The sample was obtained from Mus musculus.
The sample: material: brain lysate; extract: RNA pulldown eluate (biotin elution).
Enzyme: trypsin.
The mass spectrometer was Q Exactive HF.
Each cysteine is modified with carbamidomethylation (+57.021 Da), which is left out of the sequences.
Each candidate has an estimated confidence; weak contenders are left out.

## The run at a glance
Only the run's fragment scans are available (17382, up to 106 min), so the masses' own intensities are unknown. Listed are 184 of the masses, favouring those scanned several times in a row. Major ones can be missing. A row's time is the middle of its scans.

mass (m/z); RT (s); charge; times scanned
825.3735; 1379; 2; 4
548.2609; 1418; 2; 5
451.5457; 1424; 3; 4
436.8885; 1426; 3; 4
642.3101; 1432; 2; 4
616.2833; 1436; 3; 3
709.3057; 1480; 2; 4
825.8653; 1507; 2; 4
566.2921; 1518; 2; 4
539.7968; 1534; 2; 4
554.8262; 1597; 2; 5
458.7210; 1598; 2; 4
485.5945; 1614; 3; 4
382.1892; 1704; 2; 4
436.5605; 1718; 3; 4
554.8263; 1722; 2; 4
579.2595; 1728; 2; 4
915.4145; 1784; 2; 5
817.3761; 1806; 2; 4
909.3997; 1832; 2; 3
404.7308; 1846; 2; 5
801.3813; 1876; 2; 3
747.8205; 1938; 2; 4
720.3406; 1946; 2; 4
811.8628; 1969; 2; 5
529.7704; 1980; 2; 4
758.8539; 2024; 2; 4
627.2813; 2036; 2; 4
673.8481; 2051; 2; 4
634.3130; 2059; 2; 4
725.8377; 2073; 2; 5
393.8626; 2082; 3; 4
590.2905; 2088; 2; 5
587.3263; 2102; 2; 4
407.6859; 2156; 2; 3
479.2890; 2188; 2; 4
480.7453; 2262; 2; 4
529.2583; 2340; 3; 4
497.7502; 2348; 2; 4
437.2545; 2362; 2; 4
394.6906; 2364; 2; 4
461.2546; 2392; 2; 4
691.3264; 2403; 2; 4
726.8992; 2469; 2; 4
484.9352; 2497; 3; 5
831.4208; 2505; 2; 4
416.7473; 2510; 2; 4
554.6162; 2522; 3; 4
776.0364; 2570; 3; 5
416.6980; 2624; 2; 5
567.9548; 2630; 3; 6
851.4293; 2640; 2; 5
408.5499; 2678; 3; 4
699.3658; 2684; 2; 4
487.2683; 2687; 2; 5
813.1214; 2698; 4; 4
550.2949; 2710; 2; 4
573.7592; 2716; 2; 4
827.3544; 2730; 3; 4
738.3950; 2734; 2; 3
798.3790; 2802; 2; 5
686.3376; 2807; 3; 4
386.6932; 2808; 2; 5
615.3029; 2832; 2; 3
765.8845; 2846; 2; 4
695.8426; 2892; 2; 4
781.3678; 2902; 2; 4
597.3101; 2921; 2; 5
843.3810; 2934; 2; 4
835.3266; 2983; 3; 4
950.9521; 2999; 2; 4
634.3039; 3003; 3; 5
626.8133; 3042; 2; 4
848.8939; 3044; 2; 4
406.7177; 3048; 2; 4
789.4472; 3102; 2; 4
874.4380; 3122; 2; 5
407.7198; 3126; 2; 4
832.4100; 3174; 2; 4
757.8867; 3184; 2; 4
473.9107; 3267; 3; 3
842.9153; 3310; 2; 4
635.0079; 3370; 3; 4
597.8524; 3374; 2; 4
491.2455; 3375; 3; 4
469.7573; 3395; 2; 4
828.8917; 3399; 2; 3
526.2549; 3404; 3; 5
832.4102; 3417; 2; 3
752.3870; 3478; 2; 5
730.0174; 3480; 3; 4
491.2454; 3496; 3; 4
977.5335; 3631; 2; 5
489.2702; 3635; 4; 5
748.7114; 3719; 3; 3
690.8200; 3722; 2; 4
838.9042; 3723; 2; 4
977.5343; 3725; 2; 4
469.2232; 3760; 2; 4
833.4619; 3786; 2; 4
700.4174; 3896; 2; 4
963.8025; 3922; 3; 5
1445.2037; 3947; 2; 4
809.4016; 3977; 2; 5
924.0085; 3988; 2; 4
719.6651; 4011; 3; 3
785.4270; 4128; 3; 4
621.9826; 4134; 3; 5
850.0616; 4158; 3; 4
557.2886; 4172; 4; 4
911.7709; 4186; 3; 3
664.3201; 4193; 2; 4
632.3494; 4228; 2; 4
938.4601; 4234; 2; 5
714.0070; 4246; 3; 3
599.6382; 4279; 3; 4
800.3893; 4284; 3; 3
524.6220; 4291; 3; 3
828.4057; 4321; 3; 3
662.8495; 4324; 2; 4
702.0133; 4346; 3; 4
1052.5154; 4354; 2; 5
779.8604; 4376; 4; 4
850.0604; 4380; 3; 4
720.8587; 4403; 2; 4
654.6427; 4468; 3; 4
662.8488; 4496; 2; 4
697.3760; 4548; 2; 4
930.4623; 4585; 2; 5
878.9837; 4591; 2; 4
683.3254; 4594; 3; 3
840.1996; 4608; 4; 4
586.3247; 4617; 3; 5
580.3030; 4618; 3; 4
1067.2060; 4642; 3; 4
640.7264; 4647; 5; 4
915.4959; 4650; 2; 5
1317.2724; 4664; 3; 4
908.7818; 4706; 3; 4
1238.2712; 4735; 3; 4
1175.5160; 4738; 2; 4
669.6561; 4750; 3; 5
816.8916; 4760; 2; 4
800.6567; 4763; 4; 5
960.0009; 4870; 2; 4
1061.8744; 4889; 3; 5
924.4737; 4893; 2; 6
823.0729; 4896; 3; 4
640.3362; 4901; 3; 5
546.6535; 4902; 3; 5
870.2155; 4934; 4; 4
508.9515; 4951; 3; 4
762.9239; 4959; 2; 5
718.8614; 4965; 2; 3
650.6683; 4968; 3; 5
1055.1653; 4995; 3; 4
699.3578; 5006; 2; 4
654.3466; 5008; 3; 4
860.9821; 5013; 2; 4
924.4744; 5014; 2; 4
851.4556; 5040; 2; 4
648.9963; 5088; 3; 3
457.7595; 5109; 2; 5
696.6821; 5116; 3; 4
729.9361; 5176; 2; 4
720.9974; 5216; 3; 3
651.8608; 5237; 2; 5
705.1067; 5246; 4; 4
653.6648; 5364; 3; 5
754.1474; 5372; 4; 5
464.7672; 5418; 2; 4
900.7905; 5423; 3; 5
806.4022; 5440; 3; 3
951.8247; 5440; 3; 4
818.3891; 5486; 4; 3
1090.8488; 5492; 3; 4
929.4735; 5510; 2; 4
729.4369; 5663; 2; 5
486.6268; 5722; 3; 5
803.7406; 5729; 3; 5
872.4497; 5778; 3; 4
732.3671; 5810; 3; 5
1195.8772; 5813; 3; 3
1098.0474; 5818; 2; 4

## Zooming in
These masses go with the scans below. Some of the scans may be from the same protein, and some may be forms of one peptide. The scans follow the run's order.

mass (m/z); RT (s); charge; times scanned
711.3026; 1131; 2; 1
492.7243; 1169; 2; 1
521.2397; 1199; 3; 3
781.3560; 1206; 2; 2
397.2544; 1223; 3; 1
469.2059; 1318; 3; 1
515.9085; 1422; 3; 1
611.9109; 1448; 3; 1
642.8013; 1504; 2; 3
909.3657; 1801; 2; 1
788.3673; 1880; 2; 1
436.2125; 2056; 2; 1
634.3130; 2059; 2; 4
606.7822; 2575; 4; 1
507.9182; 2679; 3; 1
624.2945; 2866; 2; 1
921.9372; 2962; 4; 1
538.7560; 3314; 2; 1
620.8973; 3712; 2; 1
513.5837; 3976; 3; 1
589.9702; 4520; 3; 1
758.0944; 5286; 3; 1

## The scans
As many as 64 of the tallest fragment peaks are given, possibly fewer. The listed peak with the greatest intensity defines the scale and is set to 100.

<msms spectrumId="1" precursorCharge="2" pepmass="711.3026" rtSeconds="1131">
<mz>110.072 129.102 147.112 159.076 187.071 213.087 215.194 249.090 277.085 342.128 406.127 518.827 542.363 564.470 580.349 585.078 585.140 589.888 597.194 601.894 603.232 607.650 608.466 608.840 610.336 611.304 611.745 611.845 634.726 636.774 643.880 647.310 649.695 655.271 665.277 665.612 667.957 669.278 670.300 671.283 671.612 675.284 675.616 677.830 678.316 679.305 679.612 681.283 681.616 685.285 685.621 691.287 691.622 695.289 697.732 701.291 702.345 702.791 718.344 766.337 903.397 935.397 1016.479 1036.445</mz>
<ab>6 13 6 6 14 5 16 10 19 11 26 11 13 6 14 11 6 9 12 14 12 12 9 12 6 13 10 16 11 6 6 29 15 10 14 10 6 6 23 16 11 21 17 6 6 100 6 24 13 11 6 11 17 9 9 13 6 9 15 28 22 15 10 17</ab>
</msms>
Plausible peptides:
#1 M[+15.9949]EELHSQEM[+15.9949]QK 99%
From: Splicing factor, proline- and glutamine-rich (Sfpq, Q8VIJ6)
Peak labels: 147.112 is y1, 679.305 is y5, 766.337 is y6, 903.397 is y7, 1016.479 is y8, 277.085 is b2, 406.127 is b3, 129.102 is y1-H2O, 702.345 is y6-CH4SO, 213.087 is b2-CH4SO, 342.128 is b3-CH4SO, 249.090 is a2, 702.791 is parent-NH3^2+, 110.072 is Imm-H
Likely interfering peptide: GEEATGCAQESQR/2 at m/z 711.80, with 187.071 is b2, 647.310 is y5, 718.344 is y6, 935.397 is y8, 1036.445 is y9

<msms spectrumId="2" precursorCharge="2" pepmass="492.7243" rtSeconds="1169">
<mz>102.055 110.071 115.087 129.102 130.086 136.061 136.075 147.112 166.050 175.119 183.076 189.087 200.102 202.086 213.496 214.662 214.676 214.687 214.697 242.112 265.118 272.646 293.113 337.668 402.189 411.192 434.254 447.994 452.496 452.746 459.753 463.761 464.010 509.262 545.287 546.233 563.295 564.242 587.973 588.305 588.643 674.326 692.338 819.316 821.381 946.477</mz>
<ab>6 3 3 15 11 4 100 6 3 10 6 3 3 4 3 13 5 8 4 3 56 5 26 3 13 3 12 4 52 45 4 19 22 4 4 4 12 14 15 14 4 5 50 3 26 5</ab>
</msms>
Plausible peptides:
#1 YEEEMRK 99%
From: Purine-rich element-binding protein gamma (Purg, Q8R4E6)
Peak labels: 147.112 is y1, 434.254 is y3, 563.295 is y4, 692.338 is y5, 821.381 is y6, 411.192 is y6^2+, 293.113 is b2, 129.102 is y1-H2O, 130.086 is y1-NH3, 545.287 is y4-H2O, 674.326 is y5-H2O, 337.668 is y5-H2O^2+, 402.189 is y6-H2O^2+, 265.118 is a2, 546.233 is int EEMR, 102.055 is Imm-E, 136.075 is Imm-Y

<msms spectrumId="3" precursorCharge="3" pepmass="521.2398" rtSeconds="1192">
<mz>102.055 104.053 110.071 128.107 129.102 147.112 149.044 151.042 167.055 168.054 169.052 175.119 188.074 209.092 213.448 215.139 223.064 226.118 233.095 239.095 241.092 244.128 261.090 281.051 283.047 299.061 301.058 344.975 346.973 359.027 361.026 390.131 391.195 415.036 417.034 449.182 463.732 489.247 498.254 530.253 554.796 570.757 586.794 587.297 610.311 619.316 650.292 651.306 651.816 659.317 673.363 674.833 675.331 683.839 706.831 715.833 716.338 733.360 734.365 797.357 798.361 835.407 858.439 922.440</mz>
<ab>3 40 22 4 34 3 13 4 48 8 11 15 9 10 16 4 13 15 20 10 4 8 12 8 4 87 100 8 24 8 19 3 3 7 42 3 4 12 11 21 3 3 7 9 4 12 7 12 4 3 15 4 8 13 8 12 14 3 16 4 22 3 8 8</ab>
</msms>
Plausible peptides:
#1 MEELHSQEM[+15.9949]QKR 99%
From: Splicing factor, proline- and glutamine-rich (Sfpq, Q8VIJ6)
Peak labels: 175.119 is y1, 835.407 is y6, 922.440 is y7, 530.253 is y8^2+, 586.794 is y9^2+, 715.833 is y11^2+, 261.090 is b2, 390.131 is b3, 858.439 is y7-CH4SO, 498.254 is y8-CH4SO^2+, 554.796 is y9-CH4SO^2+, 683.839 is y11-CH4SO^2+, 706.831 is y11-H2O^2+, 233.095 is a2, 102.055 is Imm-E, 104.053 is Imm-M, 110.071 is Imm-H, 587.297 is y9^2+ M+1, 716.338 is y11^2+ M+1

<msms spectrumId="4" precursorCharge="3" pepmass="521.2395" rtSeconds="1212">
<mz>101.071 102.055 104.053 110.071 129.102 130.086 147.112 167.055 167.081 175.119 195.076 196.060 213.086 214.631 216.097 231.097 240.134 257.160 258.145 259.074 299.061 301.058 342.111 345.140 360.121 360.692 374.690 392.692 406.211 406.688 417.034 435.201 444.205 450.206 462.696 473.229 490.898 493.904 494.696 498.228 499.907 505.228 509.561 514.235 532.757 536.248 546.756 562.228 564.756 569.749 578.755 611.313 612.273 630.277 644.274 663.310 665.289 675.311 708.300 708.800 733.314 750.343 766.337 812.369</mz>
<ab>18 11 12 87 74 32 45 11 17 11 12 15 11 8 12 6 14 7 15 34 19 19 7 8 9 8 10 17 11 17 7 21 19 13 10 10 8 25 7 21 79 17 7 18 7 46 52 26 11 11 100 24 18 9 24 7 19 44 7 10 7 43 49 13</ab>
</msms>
Plausible peptides:
#1 RM[+15.9949]EELHSQEMQK 99%
From: Splicing factor, proline- and glutamine-rich (Sfpq, Q8VIJ6)
Peak labels: 147.112 is y1, 406.211 is y3, 663.310 is y5, 750.343 is y6, 444.205 is y7^2+, 562.228 is b4, 675.311 is b5, 812.369 is b6, 406.688 is b6^2+, 450.206 is b7^2+, 514.235 is b8^2+, 578.755 is b9^2+, 644.274 is b10^2+, 708.300 is b11^2+, 129.102 is y1-H2O, 130.086 is y1-NH3, 257.160 is y2-H2O, 258.145 is y2-NH3, 733.314 is y6-NH3, 435.201 is y7-H2O^2+, 498.228 is b4-CH4SO, 611.313 is b5-CH4SO, 505.228 is b8-H2O^2+, 569.749 is b9-H2O^2+, 499.907 is parent-CH4SO^3+, 216.097 is int SQ, 345.140 is int SQE, 101.071 is Imm-Q, 102.055 is Imm-E, 104.053 is Imm-M, 110.071 is Imm-H, 708.800 is b11^2+ M+1

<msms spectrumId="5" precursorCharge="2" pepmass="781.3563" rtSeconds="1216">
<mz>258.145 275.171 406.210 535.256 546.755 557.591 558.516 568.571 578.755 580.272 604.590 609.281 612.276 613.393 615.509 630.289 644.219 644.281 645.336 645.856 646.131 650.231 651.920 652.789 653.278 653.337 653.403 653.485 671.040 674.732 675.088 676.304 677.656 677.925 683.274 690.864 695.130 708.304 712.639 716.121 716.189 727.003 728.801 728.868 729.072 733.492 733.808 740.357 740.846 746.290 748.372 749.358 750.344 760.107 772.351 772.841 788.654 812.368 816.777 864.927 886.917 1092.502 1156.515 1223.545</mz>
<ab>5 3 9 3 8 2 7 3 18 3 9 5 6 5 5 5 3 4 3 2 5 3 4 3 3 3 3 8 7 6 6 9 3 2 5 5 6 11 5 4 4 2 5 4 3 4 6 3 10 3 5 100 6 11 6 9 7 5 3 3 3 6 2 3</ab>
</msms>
The same neutral mass as scan 4, in a different charge state and at about the same time. Shared peaks include that scan's b6, b9^2+, b10^2+, b11^2+, y3 and y6.
Plausible peptides:
#1 RM[+15.9949]EELHSQEMQK 90%
From: Splicing factor, proline- and glutamine-rich (Sfpq, Q8VIJ6)
Peak labels: 275.171 is y2, 406.210 is y3, 535.256 is y4, 750.344 is y6, 812.368 is b6, 1156.515 is b9, 578.755 is b9^2+, 644.281 is b10^2+, 708.304 is b11^2+, 258.145 is y2-NH3, 748.372 is b6-CH4SO, 1092.502 is b9-CH4SO, 1223.545 is b10-CH4SO, 749.358 is parent-CH4SO^2+, 772.351 is parent-H2O^2+, 772.841 is parent-NH3^2+

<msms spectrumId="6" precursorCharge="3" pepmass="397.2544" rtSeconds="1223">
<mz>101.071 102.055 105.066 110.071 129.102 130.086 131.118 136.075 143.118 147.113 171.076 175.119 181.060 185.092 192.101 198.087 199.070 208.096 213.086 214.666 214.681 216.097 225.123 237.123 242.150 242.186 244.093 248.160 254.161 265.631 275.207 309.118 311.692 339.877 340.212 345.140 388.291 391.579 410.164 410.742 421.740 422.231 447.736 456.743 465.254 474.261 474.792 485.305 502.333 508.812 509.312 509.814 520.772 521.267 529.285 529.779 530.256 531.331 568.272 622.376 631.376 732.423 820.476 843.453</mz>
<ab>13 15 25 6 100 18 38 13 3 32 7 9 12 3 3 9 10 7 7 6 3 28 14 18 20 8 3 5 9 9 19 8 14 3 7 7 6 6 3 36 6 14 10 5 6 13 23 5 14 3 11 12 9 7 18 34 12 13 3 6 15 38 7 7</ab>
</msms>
Plausible peptides:
#1 KLKPTPPRPR 90%
From: Protein spire homolog 1 (Spire1, Q52KF3)
Peak labels: 175.119 is y1, 622.376 is y5, 311.692 is y5^2+, 820.476 is y7, 410.742 is y7^2+, 474.792 is y8^2+, 531.331 is y9^2+, 242.186 is b2, 254.161 is y2-H2O, 391.579 is parent-NH3^3+

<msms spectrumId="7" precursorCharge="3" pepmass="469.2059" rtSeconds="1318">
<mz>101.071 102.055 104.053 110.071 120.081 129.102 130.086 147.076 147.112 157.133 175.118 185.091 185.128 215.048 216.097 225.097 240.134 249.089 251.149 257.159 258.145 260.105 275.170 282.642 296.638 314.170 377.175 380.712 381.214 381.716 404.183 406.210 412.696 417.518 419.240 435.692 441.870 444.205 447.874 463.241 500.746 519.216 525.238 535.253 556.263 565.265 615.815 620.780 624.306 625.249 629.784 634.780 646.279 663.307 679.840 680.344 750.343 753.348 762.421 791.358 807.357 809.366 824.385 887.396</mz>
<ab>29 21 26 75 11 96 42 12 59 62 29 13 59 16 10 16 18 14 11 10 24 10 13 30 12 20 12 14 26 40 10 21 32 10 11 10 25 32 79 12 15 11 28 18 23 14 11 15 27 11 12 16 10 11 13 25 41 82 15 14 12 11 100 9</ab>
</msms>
Relative to scan 1, this peptide measures about 15.99 Da lighter. Shared peaks include that scan's y1. Shifted by that mass: that scan's y5 to 663.307, y6 to 750.343, y7 to 887.396.
Plausible peptides:
#1 M[+15.9949]EELHSQEMQK 99%
From: Splicing factor, proline- and glutamine-rich (Sfpq, Q8VIJ6)
Peak labels: 147.112 is y1, 275.170 is y2, 406.210 is y3, 535.253 is y4, 663.307 is y5, 750.343 is y6, 887.396 is y7, 444.205 is y7^2+, 500.746 is y8^2+, 565.265 is y9^2+, 629.784 is y10^2+, 519.216 is b4, 129.102 is y1-H2O, 130.086 is y1-NH3, 257.159 is y2-H2O, 258.145 is y2-NH3, 646.279 is y5-NH3, 435.692 is y7-NH3^2+, 556.263 is y9-H2O^2+, 620.780 is y10-H2O^2+, 807.357 is b7-CH4SO, 249.089 is a2, 447.874 is parent-CH4SO^3+, 101.071 is Imm-Q, 102.055 is Imm-E, 104.053 is Imm-M, 110.071 is Imm-H

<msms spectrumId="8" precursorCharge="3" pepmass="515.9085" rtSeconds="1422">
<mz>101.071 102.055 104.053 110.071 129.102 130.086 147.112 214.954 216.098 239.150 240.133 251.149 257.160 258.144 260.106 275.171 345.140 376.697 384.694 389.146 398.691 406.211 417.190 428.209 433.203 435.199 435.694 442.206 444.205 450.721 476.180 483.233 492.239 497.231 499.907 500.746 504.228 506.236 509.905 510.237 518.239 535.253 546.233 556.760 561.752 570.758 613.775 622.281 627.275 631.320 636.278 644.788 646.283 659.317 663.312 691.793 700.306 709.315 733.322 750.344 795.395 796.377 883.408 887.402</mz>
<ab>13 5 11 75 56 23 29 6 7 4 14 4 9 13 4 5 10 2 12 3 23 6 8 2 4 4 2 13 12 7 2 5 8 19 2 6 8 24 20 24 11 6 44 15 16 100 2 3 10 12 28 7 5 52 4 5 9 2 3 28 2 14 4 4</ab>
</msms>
Against scan 4, this peptide measures about 15.99 Da lighter. The peaks in common include that scan's y1, y3, y5, y6 and y7^2+. Moved by the same mass, divided by the ion's charge: scan 4's b4 to 546.233, b5 to 659.317, b6 to 796.377, b6^2+ to 398.691, b7^2+ to 442.206.
Plausible peptides:
#1 RMEELHSQEMQK 99%
From: Splicing factor, proline- and glutamine-rich (Sfpq, Q8VIJ6)
Peak labels: 147.112 is y1, 275.171 is y2, 406.211 is y3, 535.253 is y4, 663.312 is y5, 750.344 is y6, 887.402 is y7, 444.205 is y7^2+, 500.746 is y8^2+, 417.190 is b3, 546.233 is b4, 659.317 is b5, 796.377 is b6, 398.691 is b6^2+, 883.408 is b7, 442.206 is b7^2+, 506.236 is b8^2+, 570.758 is b9^2+, 636.278 is b10^2+, 700.306 is b11^2+, 129.102 is y1-H2O, 130.086 is y1-NH3, 257.160 is y2-H2O, 258.144 is y2-NH3, 646.283 is y5-NH3, 733.322 is y6-NH3, 435.199 is y7-H2O^2+, 435.694 is y7-NH3^2+, 556.760 is y9-NH3^2+, 433.203 is b7-H2O^2+, 497.231 is b8-H2O^2+, 561.752 is b9-H2O^2+, 627.275 is b10-H2O^2+, 691.793 is b11-NH3^2+, 518.239 is a4, 631.320 is a5, 509.905 is parent-H2O^3+, 510.237 is parent-NH3^3+, 216.098 is int SQ, 251.149 is int LH, 260.106 is int MQ, 345.140 is int SQE, 389.146 is int QEM, 476.180 is int SQEM, 101.071 is Imm-Q, 102.055 is Imm-E, 104.053 is Imm-M, 110.071 is Imm-H

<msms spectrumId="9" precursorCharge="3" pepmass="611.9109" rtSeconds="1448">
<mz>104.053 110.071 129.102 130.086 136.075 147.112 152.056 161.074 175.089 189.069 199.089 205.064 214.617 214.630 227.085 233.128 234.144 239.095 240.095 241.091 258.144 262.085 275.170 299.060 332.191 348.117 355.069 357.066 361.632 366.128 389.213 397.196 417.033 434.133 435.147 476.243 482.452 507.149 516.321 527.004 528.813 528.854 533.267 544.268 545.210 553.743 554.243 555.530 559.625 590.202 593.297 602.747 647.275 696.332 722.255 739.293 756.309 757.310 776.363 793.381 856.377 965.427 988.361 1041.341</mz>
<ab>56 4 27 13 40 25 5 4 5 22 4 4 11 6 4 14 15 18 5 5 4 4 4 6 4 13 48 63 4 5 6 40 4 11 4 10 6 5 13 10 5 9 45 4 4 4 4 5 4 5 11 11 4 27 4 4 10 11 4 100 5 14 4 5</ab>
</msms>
Plausible peptides:
#1 M[+15.9949]GGGGTMNM[+15.9949]GDPYGSGGQK 75%
#2 MGGGGTM[+15.9949]NM[+15.9949]GDPYGSGGQK 25%
From: Splicing factor, proline- and glutamine-rich (Sfpq, Q8VIJ6)
Peak labels for the leading candidate: 147.112 is y1, 275.170 is y2, 332.191 is y3, 389.213 is y4, 476.243 is y5, 533.267 is y6, 696.332 is y7, 793.381 is y8, 397.196 is y8^2+, 965.427 is y10, 205.064 is b2, 262.085 is b3, 722.255 is b8, 1041.341 is b11, 129.102 is y1-H2O, 130.086 is y1-NH3, 258.144 is y2-NH3, 776.363 is y8-NH3, 590.202 is b7-H2O, 434.133 is int NM[+15.9949]GD, 104.053 is Imm-M, 136.075 is Imm-Y

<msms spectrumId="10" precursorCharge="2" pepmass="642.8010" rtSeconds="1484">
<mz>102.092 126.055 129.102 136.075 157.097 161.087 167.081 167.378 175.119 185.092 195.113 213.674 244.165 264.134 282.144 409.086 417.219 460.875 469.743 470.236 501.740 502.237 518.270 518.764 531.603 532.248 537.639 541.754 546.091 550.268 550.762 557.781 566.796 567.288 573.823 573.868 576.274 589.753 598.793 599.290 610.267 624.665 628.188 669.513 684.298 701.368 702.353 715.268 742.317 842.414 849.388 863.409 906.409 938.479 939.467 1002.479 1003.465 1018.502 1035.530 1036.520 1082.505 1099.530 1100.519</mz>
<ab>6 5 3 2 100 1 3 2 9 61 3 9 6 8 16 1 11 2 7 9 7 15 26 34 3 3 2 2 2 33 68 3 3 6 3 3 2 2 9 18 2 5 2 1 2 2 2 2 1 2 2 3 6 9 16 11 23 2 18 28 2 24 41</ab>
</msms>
Plausible peptides:
#1 SPPPGM[+15.9949]GLN[+0.9840]QNR 95%
From: Splicing factor, proline- and glutamine-rich (Sfpq, Q8VIJ6)
Peak labels: 175.119 is y1, 417.219 is y3, 532.248 is y4, 702.353 is y6, 849.388 is y7, 906.409 is y8, 1003.465 is y9, 502.237 is y9^2+, 1100.519 is y10, 550.762 is y10^2+, 599.290 is y11^2+, 185.092 is b2, 282.144 is b3, 842.414 is y8-CH4SO, 939.467 is y9-CH4SO, 470.236 is y9-CH4SO^2+, 1036.520 is y10-CH4SO, 518.764 is y10-CH4SO^2+, 567.288 is y11-CH4SO^2+, 167.081 is b2-H2O, 264.134 is b3-H2O, 576.274 is b7-CH4SO, 157.097 is a2, 195.113 is int PP

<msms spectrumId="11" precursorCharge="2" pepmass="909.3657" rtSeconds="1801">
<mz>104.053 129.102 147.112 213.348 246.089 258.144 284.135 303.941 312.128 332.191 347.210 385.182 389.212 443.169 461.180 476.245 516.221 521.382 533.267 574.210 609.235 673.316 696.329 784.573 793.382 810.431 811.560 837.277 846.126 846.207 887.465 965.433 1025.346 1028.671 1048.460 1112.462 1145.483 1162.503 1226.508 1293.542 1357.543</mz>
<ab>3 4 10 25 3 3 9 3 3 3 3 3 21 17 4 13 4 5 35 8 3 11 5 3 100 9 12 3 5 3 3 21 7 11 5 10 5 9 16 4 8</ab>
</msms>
Plausible peptides:
#1 MGGGGTMNM[+15.9949]GDPYGSGGQK 99%
From: Splicing factor, proline- and glutamine-rich (Sfpq, Q8VIJ6)
Peak labels: 147.112 is y1, 332.191 is y3, 389.212 is y4, 476.245 is y5, 533.267 is y6, 696.329 is y7, 793.382 is y8, 965.433 is y10, 1112.462 is y11, 1226.508 is y12, 1357.543 is y13, 246.089 is b3, 461.180 is b6, 1025.346 is b11, 129.102 is y1-H2O, 258.144 is y2-NH3, 1048.460 is y11-CH4SO, 1162.503 is y12-CH4SO, 1293.542 is y13-CH4SO, 443.169 is b6-H2O, 574.210 is b7-H2O, 104.053 is Imm-M

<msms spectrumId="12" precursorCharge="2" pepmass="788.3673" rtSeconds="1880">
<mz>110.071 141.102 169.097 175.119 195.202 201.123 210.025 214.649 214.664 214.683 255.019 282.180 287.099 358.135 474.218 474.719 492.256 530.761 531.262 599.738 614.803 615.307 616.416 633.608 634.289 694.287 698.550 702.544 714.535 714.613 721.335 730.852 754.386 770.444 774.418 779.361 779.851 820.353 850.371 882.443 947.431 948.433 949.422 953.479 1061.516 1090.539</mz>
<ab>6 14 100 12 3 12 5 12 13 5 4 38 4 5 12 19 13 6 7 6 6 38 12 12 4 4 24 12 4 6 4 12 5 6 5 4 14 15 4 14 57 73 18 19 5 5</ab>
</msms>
Plausible peptides:
#1 DGGGAQHAQYVGPYR 99%
From: Serine/threonine-protein kinase BRSK2 (Brsk2, Q69Z98)
Peak labels: 175.119 is y1, 492.256 is y4, 754.386 is y6, 882.443 is y7, 953.479 is y8, 1090.539 is y9, 730.852 is y14^2+, 287.099 is b4, 358.135 is b5, 694.287 is b8, 779.361 is parent-H2O^2+, 779.851 is parent-NH3^2+, 110.071 is Imm-H

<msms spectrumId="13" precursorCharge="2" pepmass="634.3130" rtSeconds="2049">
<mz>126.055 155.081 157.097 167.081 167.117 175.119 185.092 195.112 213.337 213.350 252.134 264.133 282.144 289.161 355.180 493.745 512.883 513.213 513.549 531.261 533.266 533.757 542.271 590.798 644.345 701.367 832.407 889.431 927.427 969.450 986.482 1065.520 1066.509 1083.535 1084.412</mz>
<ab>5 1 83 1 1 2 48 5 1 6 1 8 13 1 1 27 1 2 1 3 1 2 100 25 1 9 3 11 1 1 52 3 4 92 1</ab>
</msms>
Compared with scan 10, the neutral mass is about 16.98 Da lighter. Recurring here: that scan's b2, b3 and y1. Shifted by that mass, divided by the ion's charge: scan 10's y7 to 832.407, y8 to 889.431, y9 to 986.482, y9^2+ to 493.745, y10 to 1083.535.
Plausible peptides:
#1 SPPPGMGLNQNR 99%
From: Splicing factor, proline- and glutamine-rich (Sfpq, Q8VIJ6)
Peak labels: 175.119 is y1, 289.161 is y2, 531.261 is y4, 644.345 is y5, 701.367 is y6, 832.407 is y7, 889.431 is y8, 986.482 is y9, 493.745 is y9^2+, 1083.535 is y10, 542.271 is y10^2+, 590.798 is y11^2+, 185.092 is b2, 282.144 is b3, 969.450 is y9-NH3, 1066.509 is y10-NH3, 533.757 is y10-NH3^2+, 167.081 is b2-H2O, 264.133 is b3-H2O, 157.097 is a2, 155.081 is int PG, 167.117 is int PP-CO, 195.112 is int PP, 252.134 is int PPG

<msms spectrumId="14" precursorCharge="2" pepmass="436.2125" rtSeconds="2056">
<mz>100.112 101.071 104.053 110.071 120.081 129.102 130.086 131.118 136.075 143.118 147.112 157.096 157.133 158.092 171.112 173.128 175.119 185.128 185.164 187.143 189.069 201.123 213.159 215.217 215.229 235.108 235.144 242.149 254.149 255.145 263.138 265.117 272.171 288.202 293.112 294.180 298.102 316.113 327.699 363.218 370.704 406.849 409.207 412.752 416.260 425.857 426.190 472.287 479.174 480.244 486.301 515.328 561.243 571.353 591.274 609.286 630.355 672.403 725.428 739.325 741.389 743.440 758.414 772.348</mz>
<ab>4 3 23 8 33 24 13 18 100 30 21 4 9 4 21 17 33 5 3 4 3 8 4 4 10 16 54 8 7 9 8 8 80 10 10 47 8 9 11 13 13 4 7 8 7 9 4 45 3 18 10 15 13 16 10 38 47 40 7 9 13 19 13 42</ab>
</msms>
Plausible peptides:
#1 VYEADFK 99%
From: Transcription factor A, mitochondrial (Tfam, P40630)
Peak labels: 147.112 is y1, 294.180 is y2, 409.207 is y3, 480.244 is y4, 609.286 is y5, 772.348 is y6, 263.138 is b2, 129.102 is y1-H2O, 130.086 is y1-NH3, 591.274 is y5-H2O, 235.144 is a2, 298.102 is int EAD-H2O, 316.113 is int EAD, 479.174 is int YEAD, 120.081 is Imm-F, 136.075 is Imm-Y

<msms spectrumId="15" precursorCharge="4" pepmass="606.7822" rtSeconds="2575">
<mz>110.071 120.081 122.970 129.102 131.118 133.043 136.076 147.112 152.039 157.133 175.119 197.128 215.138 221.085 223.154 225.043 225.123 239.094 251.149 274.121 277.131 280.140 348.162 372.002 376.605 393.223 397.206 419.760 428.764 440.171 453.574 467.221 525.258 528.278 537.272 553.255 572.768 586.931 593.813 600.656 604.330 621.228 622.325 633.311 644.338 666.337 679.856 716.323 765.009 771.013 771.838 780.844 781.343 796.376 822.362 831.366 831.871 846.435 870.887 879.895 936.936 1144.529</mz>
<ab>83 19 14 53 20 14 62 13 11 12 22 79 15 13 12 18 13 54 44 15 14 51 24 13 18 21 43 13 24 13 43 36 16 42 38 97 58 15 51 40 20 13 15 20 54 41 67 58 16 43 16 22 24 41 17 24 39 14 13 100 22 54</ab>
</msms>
Plausible peptides:
#1 ICAAHLPTESEAPNHYQAVCR 99%
From: Protein spire homolog 1 (Spire1, Q52KF3)
Peak labels: 175.119 is y1, 633.311 is y5, 796.376 is y6, 467.221 is y7^2+, 1144.529 is y9, 572.768 is y9^2+, 716.323 is y12^2+, 780.844 is y13^2+, 831.366 is y14^2+, 879.895 is y15^2+, 586.931 is y15^3+, 771.013 is y20^3+, 274.121 is b2, 553.255 is b5, 277.131 is b5^2+, 666.337 is b6, 771.838 is y13-H2O^2+, 822.362 is y14-H2O^2+, 870.887 is y15-H2O^2+, 525.258 is a5, 223.154 is int HL-CO, 251.149 is int HL, 280.140 is int AAH, 393.223 is int AAHL, 440.171 is int CAAH, 110.071 is Imm-H, 133.043 is Imm-C(cam), 136.076 is Imm-Y, 781.343 is y13^2+ M+1, 831.871 is y14^2+ M+1

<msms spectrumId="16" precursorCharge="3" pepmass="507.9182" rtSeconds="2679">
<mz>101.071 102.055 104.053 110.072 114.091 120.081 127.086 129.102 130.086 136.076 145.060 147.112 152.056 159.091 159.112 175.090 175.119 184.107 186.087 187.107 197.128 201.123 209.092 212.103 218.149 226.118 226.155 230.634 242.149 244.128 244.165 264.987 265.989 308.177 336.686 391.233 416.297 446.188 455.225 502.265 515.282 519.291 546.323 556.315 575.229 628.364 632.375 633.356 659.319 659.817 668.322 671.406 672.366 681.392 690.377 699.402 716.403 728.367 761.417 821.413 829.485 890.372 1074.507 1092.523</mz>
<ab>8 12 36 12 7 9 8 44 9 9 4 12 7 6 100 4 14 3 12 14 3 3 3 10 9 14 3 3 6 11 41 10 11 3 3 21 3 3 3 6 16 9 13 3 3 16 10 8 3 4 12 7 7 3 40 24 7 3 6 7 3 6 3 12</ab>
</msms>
Plausible peptides:
#1 SVDKSDEELQFPK 99%
From: Protein spire homolog 1 (Spire1, Q52KF3)
Peak labels: 147.112 is y1, 244.165 is y2, 391.233 is y3, 519.291 is y4, 632.375 is y5, 761.417 is y6, 1092.523 is y9, 668.322 is y11^2+, 187.107 is b2, 890.372 is b8, 129.102 is y1-H2O, 130.086 is y1-NH3, 226.155 is y2-H2O, 502.265 is y4-NH3, 308.177 is y5-NH3^2+, 1074.507 is y9-H2O, 659.319 is y11-H2O^2+, 659.817 is y11-NH3^2+, 159.112 is a2, 446.188 is int DKSD, 101.071 is Imm-Q, 102.055 is Imm-E, 120.081 is Imm-F
Likely interfering peptide: KSEIGIAMGSGTAVAK/3 at m/z 507.27, with 218.149 is y2, 515.282 is b5, 546.323 is y6, 628.364 is b6, 633.356 is y7, 690.377 is y8, 699.402 is b7, 821.413 is y9

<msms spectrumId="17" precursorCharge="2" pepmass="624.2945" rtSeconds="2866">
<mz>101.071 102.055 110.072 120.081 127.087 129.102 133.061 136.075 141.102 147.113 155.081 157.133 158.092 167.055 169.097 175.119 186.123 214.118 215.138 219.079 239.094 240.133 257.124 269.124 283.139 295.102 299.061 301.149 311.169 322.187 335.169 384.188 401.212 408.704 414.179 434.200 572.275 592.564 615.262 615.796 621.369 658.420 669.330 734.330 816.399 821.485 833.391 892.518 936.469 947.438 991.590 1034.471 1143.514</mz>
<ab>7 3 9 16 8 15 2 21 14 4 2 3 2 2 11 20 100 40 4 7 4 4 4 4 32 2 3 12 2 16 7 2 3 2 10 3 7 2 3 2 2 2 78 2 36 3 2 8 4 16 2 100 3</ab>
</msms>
Plausible peptides:
#1 NVSMFPGNPER 99%
From: Solute carrier family 12 member 5 (Slc12a5, Q91V14)
Peak labels: 175.119 is y1, 401.212 is y3, 572.275 is y5, 669.330 is y6, 335.169 is y6^2+, 816.399 is y7, 408.704 is y7^2+, 947.438 is y8, 1034.471 is y9, 214.118 is b2, 301.149 is b3, 158.092 is y1-NH3, 384.188 is y3-NH3, 283.139 is b3-H2O, 414.179 is b4-H2O, 186.123 is a2, 127.087 is int PG-CO, 155.081 is int PG, 219.079 is int SM, 269.124 is int PGN, 102.055 is Imm-E, 120.081 is Imm-F

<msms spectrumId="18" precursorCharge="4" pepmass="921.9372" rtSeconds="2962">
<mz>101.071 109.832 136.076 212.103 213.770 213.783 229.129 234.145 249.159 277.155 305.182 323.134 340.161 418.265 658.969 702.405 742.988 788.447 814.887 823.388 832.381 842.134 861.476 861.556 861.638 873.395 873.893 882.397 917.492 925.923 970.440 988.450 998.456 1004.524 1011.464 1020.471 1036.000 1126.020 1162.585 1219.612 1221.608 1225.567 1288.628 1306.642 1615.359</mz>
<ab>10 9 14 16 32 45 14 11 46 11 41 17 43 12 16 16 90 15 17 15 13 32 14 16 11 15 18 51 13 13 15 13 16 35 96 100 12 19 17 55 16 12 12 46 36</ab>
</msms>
Plausible peptides:
#1 LYPQAQHSHYPHYSASATPNQSGGTSEIQELASK 90%
From: Purine-rich element-binding protein gamma (Purg, Q8R4E6)
Peak labels: 234.145 is y2, 305.182 is y3, 418.265 is y4, 788.447 is y7, 917.492 is y8, 1004.524 is y9, 1162.585 is y11, 1219.612 is y12, 1306.642 is y13, 277.155 is b2, 1225.567 is b10, 1020.471 is b18^2+, 1126.020 is b20^2+, 1288.628 is y13-H2O, 814.887 is y16-NH3^2+, 882.397 is b15-NH3^2+, 925.923 is b16-NH3^2+, 1011.464 is b18-H2O^2+, 249.159 is a2, 212.103 is int PN, 340.161 is int PNQ, 101.071 is Imm-Q, 136.076 is Imm-Y

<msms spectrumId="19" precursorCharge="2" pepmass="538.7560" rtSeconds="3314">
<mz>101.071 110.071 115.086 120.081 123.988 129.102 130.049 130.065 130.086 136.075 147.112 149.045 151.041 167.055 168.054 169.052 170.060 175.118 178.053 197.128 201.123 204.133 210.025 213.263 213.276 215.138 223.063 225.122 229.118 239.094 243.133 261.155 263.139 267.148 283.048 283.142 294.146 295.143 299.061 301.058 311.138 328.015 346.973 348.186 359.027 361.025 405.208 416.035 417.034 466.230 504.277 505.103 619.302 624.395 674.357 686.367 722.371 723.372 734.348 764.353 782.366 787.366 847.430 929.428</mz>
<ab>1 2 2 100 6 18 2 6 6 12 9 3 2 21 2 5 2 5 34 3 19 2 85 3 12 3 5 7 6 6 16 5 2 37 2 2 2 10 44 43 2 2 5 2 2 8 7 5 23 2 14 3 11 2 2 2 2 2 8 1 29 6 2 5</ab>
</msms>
Plausible peptides:
#1 FYFDVGSNK 99%
From: Purine-rich element-binding protein gamma (Purg, Q8R4E6)
Peak labels: 147.112 is y1, 261.155 is y2, 348.186 is y3, 405.208 is y4, 504.277 is y5, 619.302 is y6, 929.428 is y8, 311.138 is b2, 129.102 is y1-H2O, 130.086 is y1-NH3, 283.142 is a2, 120.081 is Imm-F, 136.075 is Imm-Y

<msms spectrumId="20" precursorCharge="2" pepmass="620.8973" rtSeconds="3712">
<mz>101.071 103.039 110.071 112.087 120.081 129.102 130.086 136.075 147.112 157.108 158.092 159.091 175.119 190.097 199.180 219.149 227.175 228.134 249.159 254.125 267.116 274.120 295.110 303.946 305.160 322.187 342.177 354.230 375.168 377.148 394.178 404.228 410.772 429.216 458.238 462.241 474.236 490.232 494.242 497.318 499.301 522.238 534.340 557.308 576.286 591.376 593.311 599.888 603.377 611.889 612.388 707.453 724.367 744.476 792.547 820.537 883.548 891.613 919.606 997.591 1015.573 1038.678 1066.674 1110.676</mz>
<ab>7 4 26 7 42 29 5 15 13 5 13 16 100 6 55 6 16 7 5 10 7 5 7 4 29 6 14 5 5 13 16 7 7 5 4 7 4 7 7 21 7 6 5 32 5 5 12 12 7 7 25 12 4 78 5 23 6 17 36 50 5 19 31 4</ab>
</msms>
Plausible peptides:
#1 LINRPIIVFR 99%
From: Fascin (Fscn1, Q61553)
Peak labels: 175.119 is y1, 322.187 is y2, 534.340 is y4, 744.476 is y6, 227.175 is b2, 497.318 is b4, 707.453 is b6, 354.230 is b6^2+, 820.537 is b7, 410.772 is b7^2+, 919.606 is b8, 1066.674 is b9, 157.108 is y1-H2O, 158.092 is y1-NH3, 305.160 is y2-NH3, 404.228 is y3-NH3, 883.548 is y7-NH3, 997.591 is y8-NH3, 499.301 is y8-NH3^2+, 1110.676 is y9-NH3, 199.180 is a2, 792.547 is a7, 891.613 is a8, 1038.678 is a9, 611.889 is parent-H2O^2+, 612.388 is parent-NH3^2+, 228.134 is int IN, 112.087 is Imm-R-NH3, 120.081 is Imm-F

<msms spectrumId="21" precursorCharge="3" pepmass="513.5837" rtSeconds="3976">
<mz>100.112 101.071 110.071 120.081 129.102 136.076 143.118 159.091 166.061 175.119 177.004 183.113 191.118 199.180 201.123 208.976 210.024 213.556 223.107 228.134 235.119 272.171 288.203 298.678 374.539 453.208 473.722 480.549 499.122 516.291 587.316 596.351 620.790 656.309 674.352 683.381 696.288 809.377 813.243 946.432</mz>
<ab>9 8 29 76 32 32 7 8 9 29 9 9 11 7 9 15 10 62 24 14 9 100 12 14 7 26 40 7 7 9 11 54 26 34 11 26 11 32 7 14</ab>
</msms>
Plausible peptides:
#1 AGVAFFHLQDYDR 99%
From: Tetratricopeptide repeat protein 9C (Ttc9c, Q810A3)
Peak labels: 175.119 is y1, 453.208 is y3, 696.288 is y5, 809.377 is y6, 946.432 is y7, 473.722 is y7^2+, 620.790 is y9^2+, 656.309 is y10^2+, 228.134 is b3, 101.071 is a2, 110.071 is Imm-H, 120.081 is Imm-F, 136.076 is Imm-Y

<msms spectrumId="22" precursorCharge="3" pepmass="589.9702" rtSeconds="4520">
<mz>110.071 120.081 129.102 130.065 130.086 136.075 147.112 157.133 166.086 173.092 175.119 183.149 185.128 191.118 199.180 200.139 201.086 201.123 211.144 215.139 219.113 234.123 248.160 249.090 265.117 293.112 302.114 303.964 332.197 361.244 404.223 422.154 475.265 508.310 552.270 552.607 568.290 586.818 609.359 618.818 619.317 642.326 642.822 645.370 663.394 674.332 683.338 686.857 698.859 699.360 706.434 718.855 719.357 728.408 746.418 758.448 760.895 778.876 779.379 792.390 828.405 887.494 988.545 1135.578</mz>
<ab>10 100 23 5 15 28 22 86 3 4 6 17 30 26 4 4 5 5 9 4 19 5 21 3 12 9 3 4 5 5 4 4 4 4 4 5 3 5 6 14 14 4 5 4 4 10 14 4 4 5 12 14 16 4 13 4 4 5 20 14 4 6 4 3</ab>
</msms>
Plausible peptides:
#1 ALFAETM[+15.9949]ELHTFLTK 99%
From: Protein spire homolog 1 (Spire1, Q52KF3)
Peak labels: 147.112 is y1, 248.160 is y2, 361.244 is y3, 508.310 is y4, 609.359 is y5, 746.418 is y6, 988.545 is y8, 1135.578 is y9, 568.290 is y9^2+, 618.818 is y10^2+, 683.338 is y11^2+, 718.855 is y12^2+, 792.390 is y13^2+, 185.128 is b2, 332.197 is b3, 129.102 is y1-H2O, 130.086 is y1-NH3, 728.408 is y6-H2O, 586.818 is y10-CH4SO^2+, 674.332 is y11-H2O^2+, 686.857 is y12-CH4SO^2+, 157.133 is a2, 173.092 is int AE-CO, 191.118 is int FA-CO, 201.086 is int AE, 215.139 is int LT, 219.113 is int FA, 249.090 is int TM[+15.9949], 110.071 is Imm-H, 120.081 is Imm-F, 619.317 is y10^2+ M+1, 719.357 is y12^2+ M+1

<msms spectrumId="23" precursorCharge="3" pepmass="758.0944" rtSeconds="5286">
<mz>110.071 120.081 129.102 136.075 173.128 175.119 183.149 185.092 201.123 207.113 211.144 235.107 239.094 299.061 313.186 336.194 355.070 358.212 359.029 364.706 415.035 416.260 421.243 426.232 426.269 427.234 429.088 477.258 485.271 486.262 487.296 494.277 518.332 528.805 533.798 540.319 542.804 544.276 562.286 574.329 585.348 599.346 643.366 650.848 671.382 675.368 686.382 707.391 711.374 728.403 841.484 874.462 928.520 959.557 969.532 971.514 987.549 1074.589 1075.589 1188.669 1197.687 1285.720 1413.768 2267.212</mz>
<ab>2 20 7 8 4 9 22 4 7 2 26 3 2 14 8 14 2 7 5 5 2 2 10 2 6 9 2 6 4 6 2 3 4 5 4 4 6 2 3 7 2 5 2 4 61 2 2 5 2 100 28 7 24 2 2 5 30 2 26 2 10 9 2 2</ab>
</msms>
Plausible peptides:
#1 LPSKPYSTLPIFSLGPSALQR 99%
From: Protein spire homolog 1 (Spire1, Q52KF3)
Peak labels: 175.119 is y1, 416.260 is y3, 487.296 is y4, 574.329 is y5, 671.382 is y6, 336.194 is y6^2+, 728.403 is y7, 364.706 is y7^2+, 841.484 is y8, 421.243 is y8^2+, 928.520 is y9, 1075.589 is y10, 1188.669 is y11, 1285.720 is y12, 643.366 is y12^2+, 211.144 is b2, 426.269 is b4, 686.382 is b6, 874.462 is b8, 987.549 is b9, 494.277 is b9^2+, 542.804 is b10^2+, 1197.687 is b11, 599.346 is b11^2+, 711.374 is y7-NH3, 969.532 is b9-H2O, 485.271 is b9-H2O^2+, 533.798 is b10-H2O^2+, 1413.768 is b13-H2O, 707.391 is b13-H2O^2+, 183.149 is a2, 959.557 is a9, 173.128 is int SL-CO, 185.092 is int PS, 201.123 is int SL, 207.113 is int FS-CO, 235.107 is int FS, 313.186 is int PSK, 358.212 is int PIF, 562.286 is int PYSTL, 120.081 is Imm-F, 136.075 is Imm-Y

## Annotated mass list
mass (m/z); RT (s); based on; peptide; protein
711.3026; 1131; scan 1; M[+15.9949]EELHSQEM[+15.9949]QK; Sfpq
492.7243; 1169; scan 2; YEEEMRK; Purg
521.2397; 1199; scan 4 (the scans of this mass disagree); RM[+15.9949]EELHSQEMQK; Sfpq
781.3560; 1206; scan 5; RM[+15.9949]EELHSQEMQK; Sfpq
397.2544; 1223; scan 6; KLKPTPPRPR; Spire1
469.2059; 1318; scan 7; M[+15.9949]EELHSQEMQK; Sfpq
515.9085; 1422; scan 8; RMEELHSQEMQK; Sfpq
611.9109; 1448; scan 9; M[+15.9949]GGGGTMNM[+15.9949]GDPYGSGGQK (site uncertain); Sfpq
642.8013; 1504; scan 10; SPPPGM[+15.9949]GLN[+0.9840]QNR; Sfpq
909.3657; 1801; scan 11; MGGGGTMNM[+15.9949]GDPYGSGGQK; Sfpq
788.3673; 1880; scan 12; DGGGAQHAQYVGPYR; Brsk2
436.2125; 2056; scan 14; VYEADFK; Tfam
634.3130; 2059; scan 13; SPPPGMGLNQNR; Sfpq
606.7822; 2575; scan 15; ICAAHLPTESEAPNHYQAVCR; Spire1
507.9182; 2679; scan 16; SVDKSDEELQFPK; Spire1
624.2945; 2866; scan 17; NVSMFPGNPER; Slc12a5
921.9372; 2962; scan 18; LYPQAQHSHYPHYSASATPNQSGGTSEIQELASK; Purg
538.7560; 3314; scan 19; FYFDVGSNK; Purg
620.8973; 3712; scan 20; LINRPIIVFR; Fscn1
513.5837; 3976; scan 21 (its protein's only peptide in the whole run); AGVAFFHLQDYDR; Ttc9c (rests on one peptide)
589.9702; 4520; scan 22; ALFAETM[+15.9949]ELHTFLTK; Spire1
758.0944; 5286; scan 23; LPSKPYSTLPIFSLGPSALQR; Spire1

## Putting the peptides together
- Scans 1, 3, 4, 5, 7, 8, 9, 10, 11 and 13: 5 peptides of Splicing factor, proline- and glutamine-rich (Sfpq, Q8VIJ6). These scans cover residues 33-44, 540-552 and 604-622 of its 699 residues.
- Scans 2, 18 and 19: 3 peptides of Purine-rich element-binding protein gamma (Purg, Q8R4E6). These scans cover residues 33-66, 277-285 and 320-326 of its 350 residues.
- Scans 6, 15, 16, 22 and 23: 5 peptides of Protein spire homolog 1 (Spire1, Q52KF3). These scans cover residues 44-79, 200-209, 470-490 and 520-532 of its 598 residues.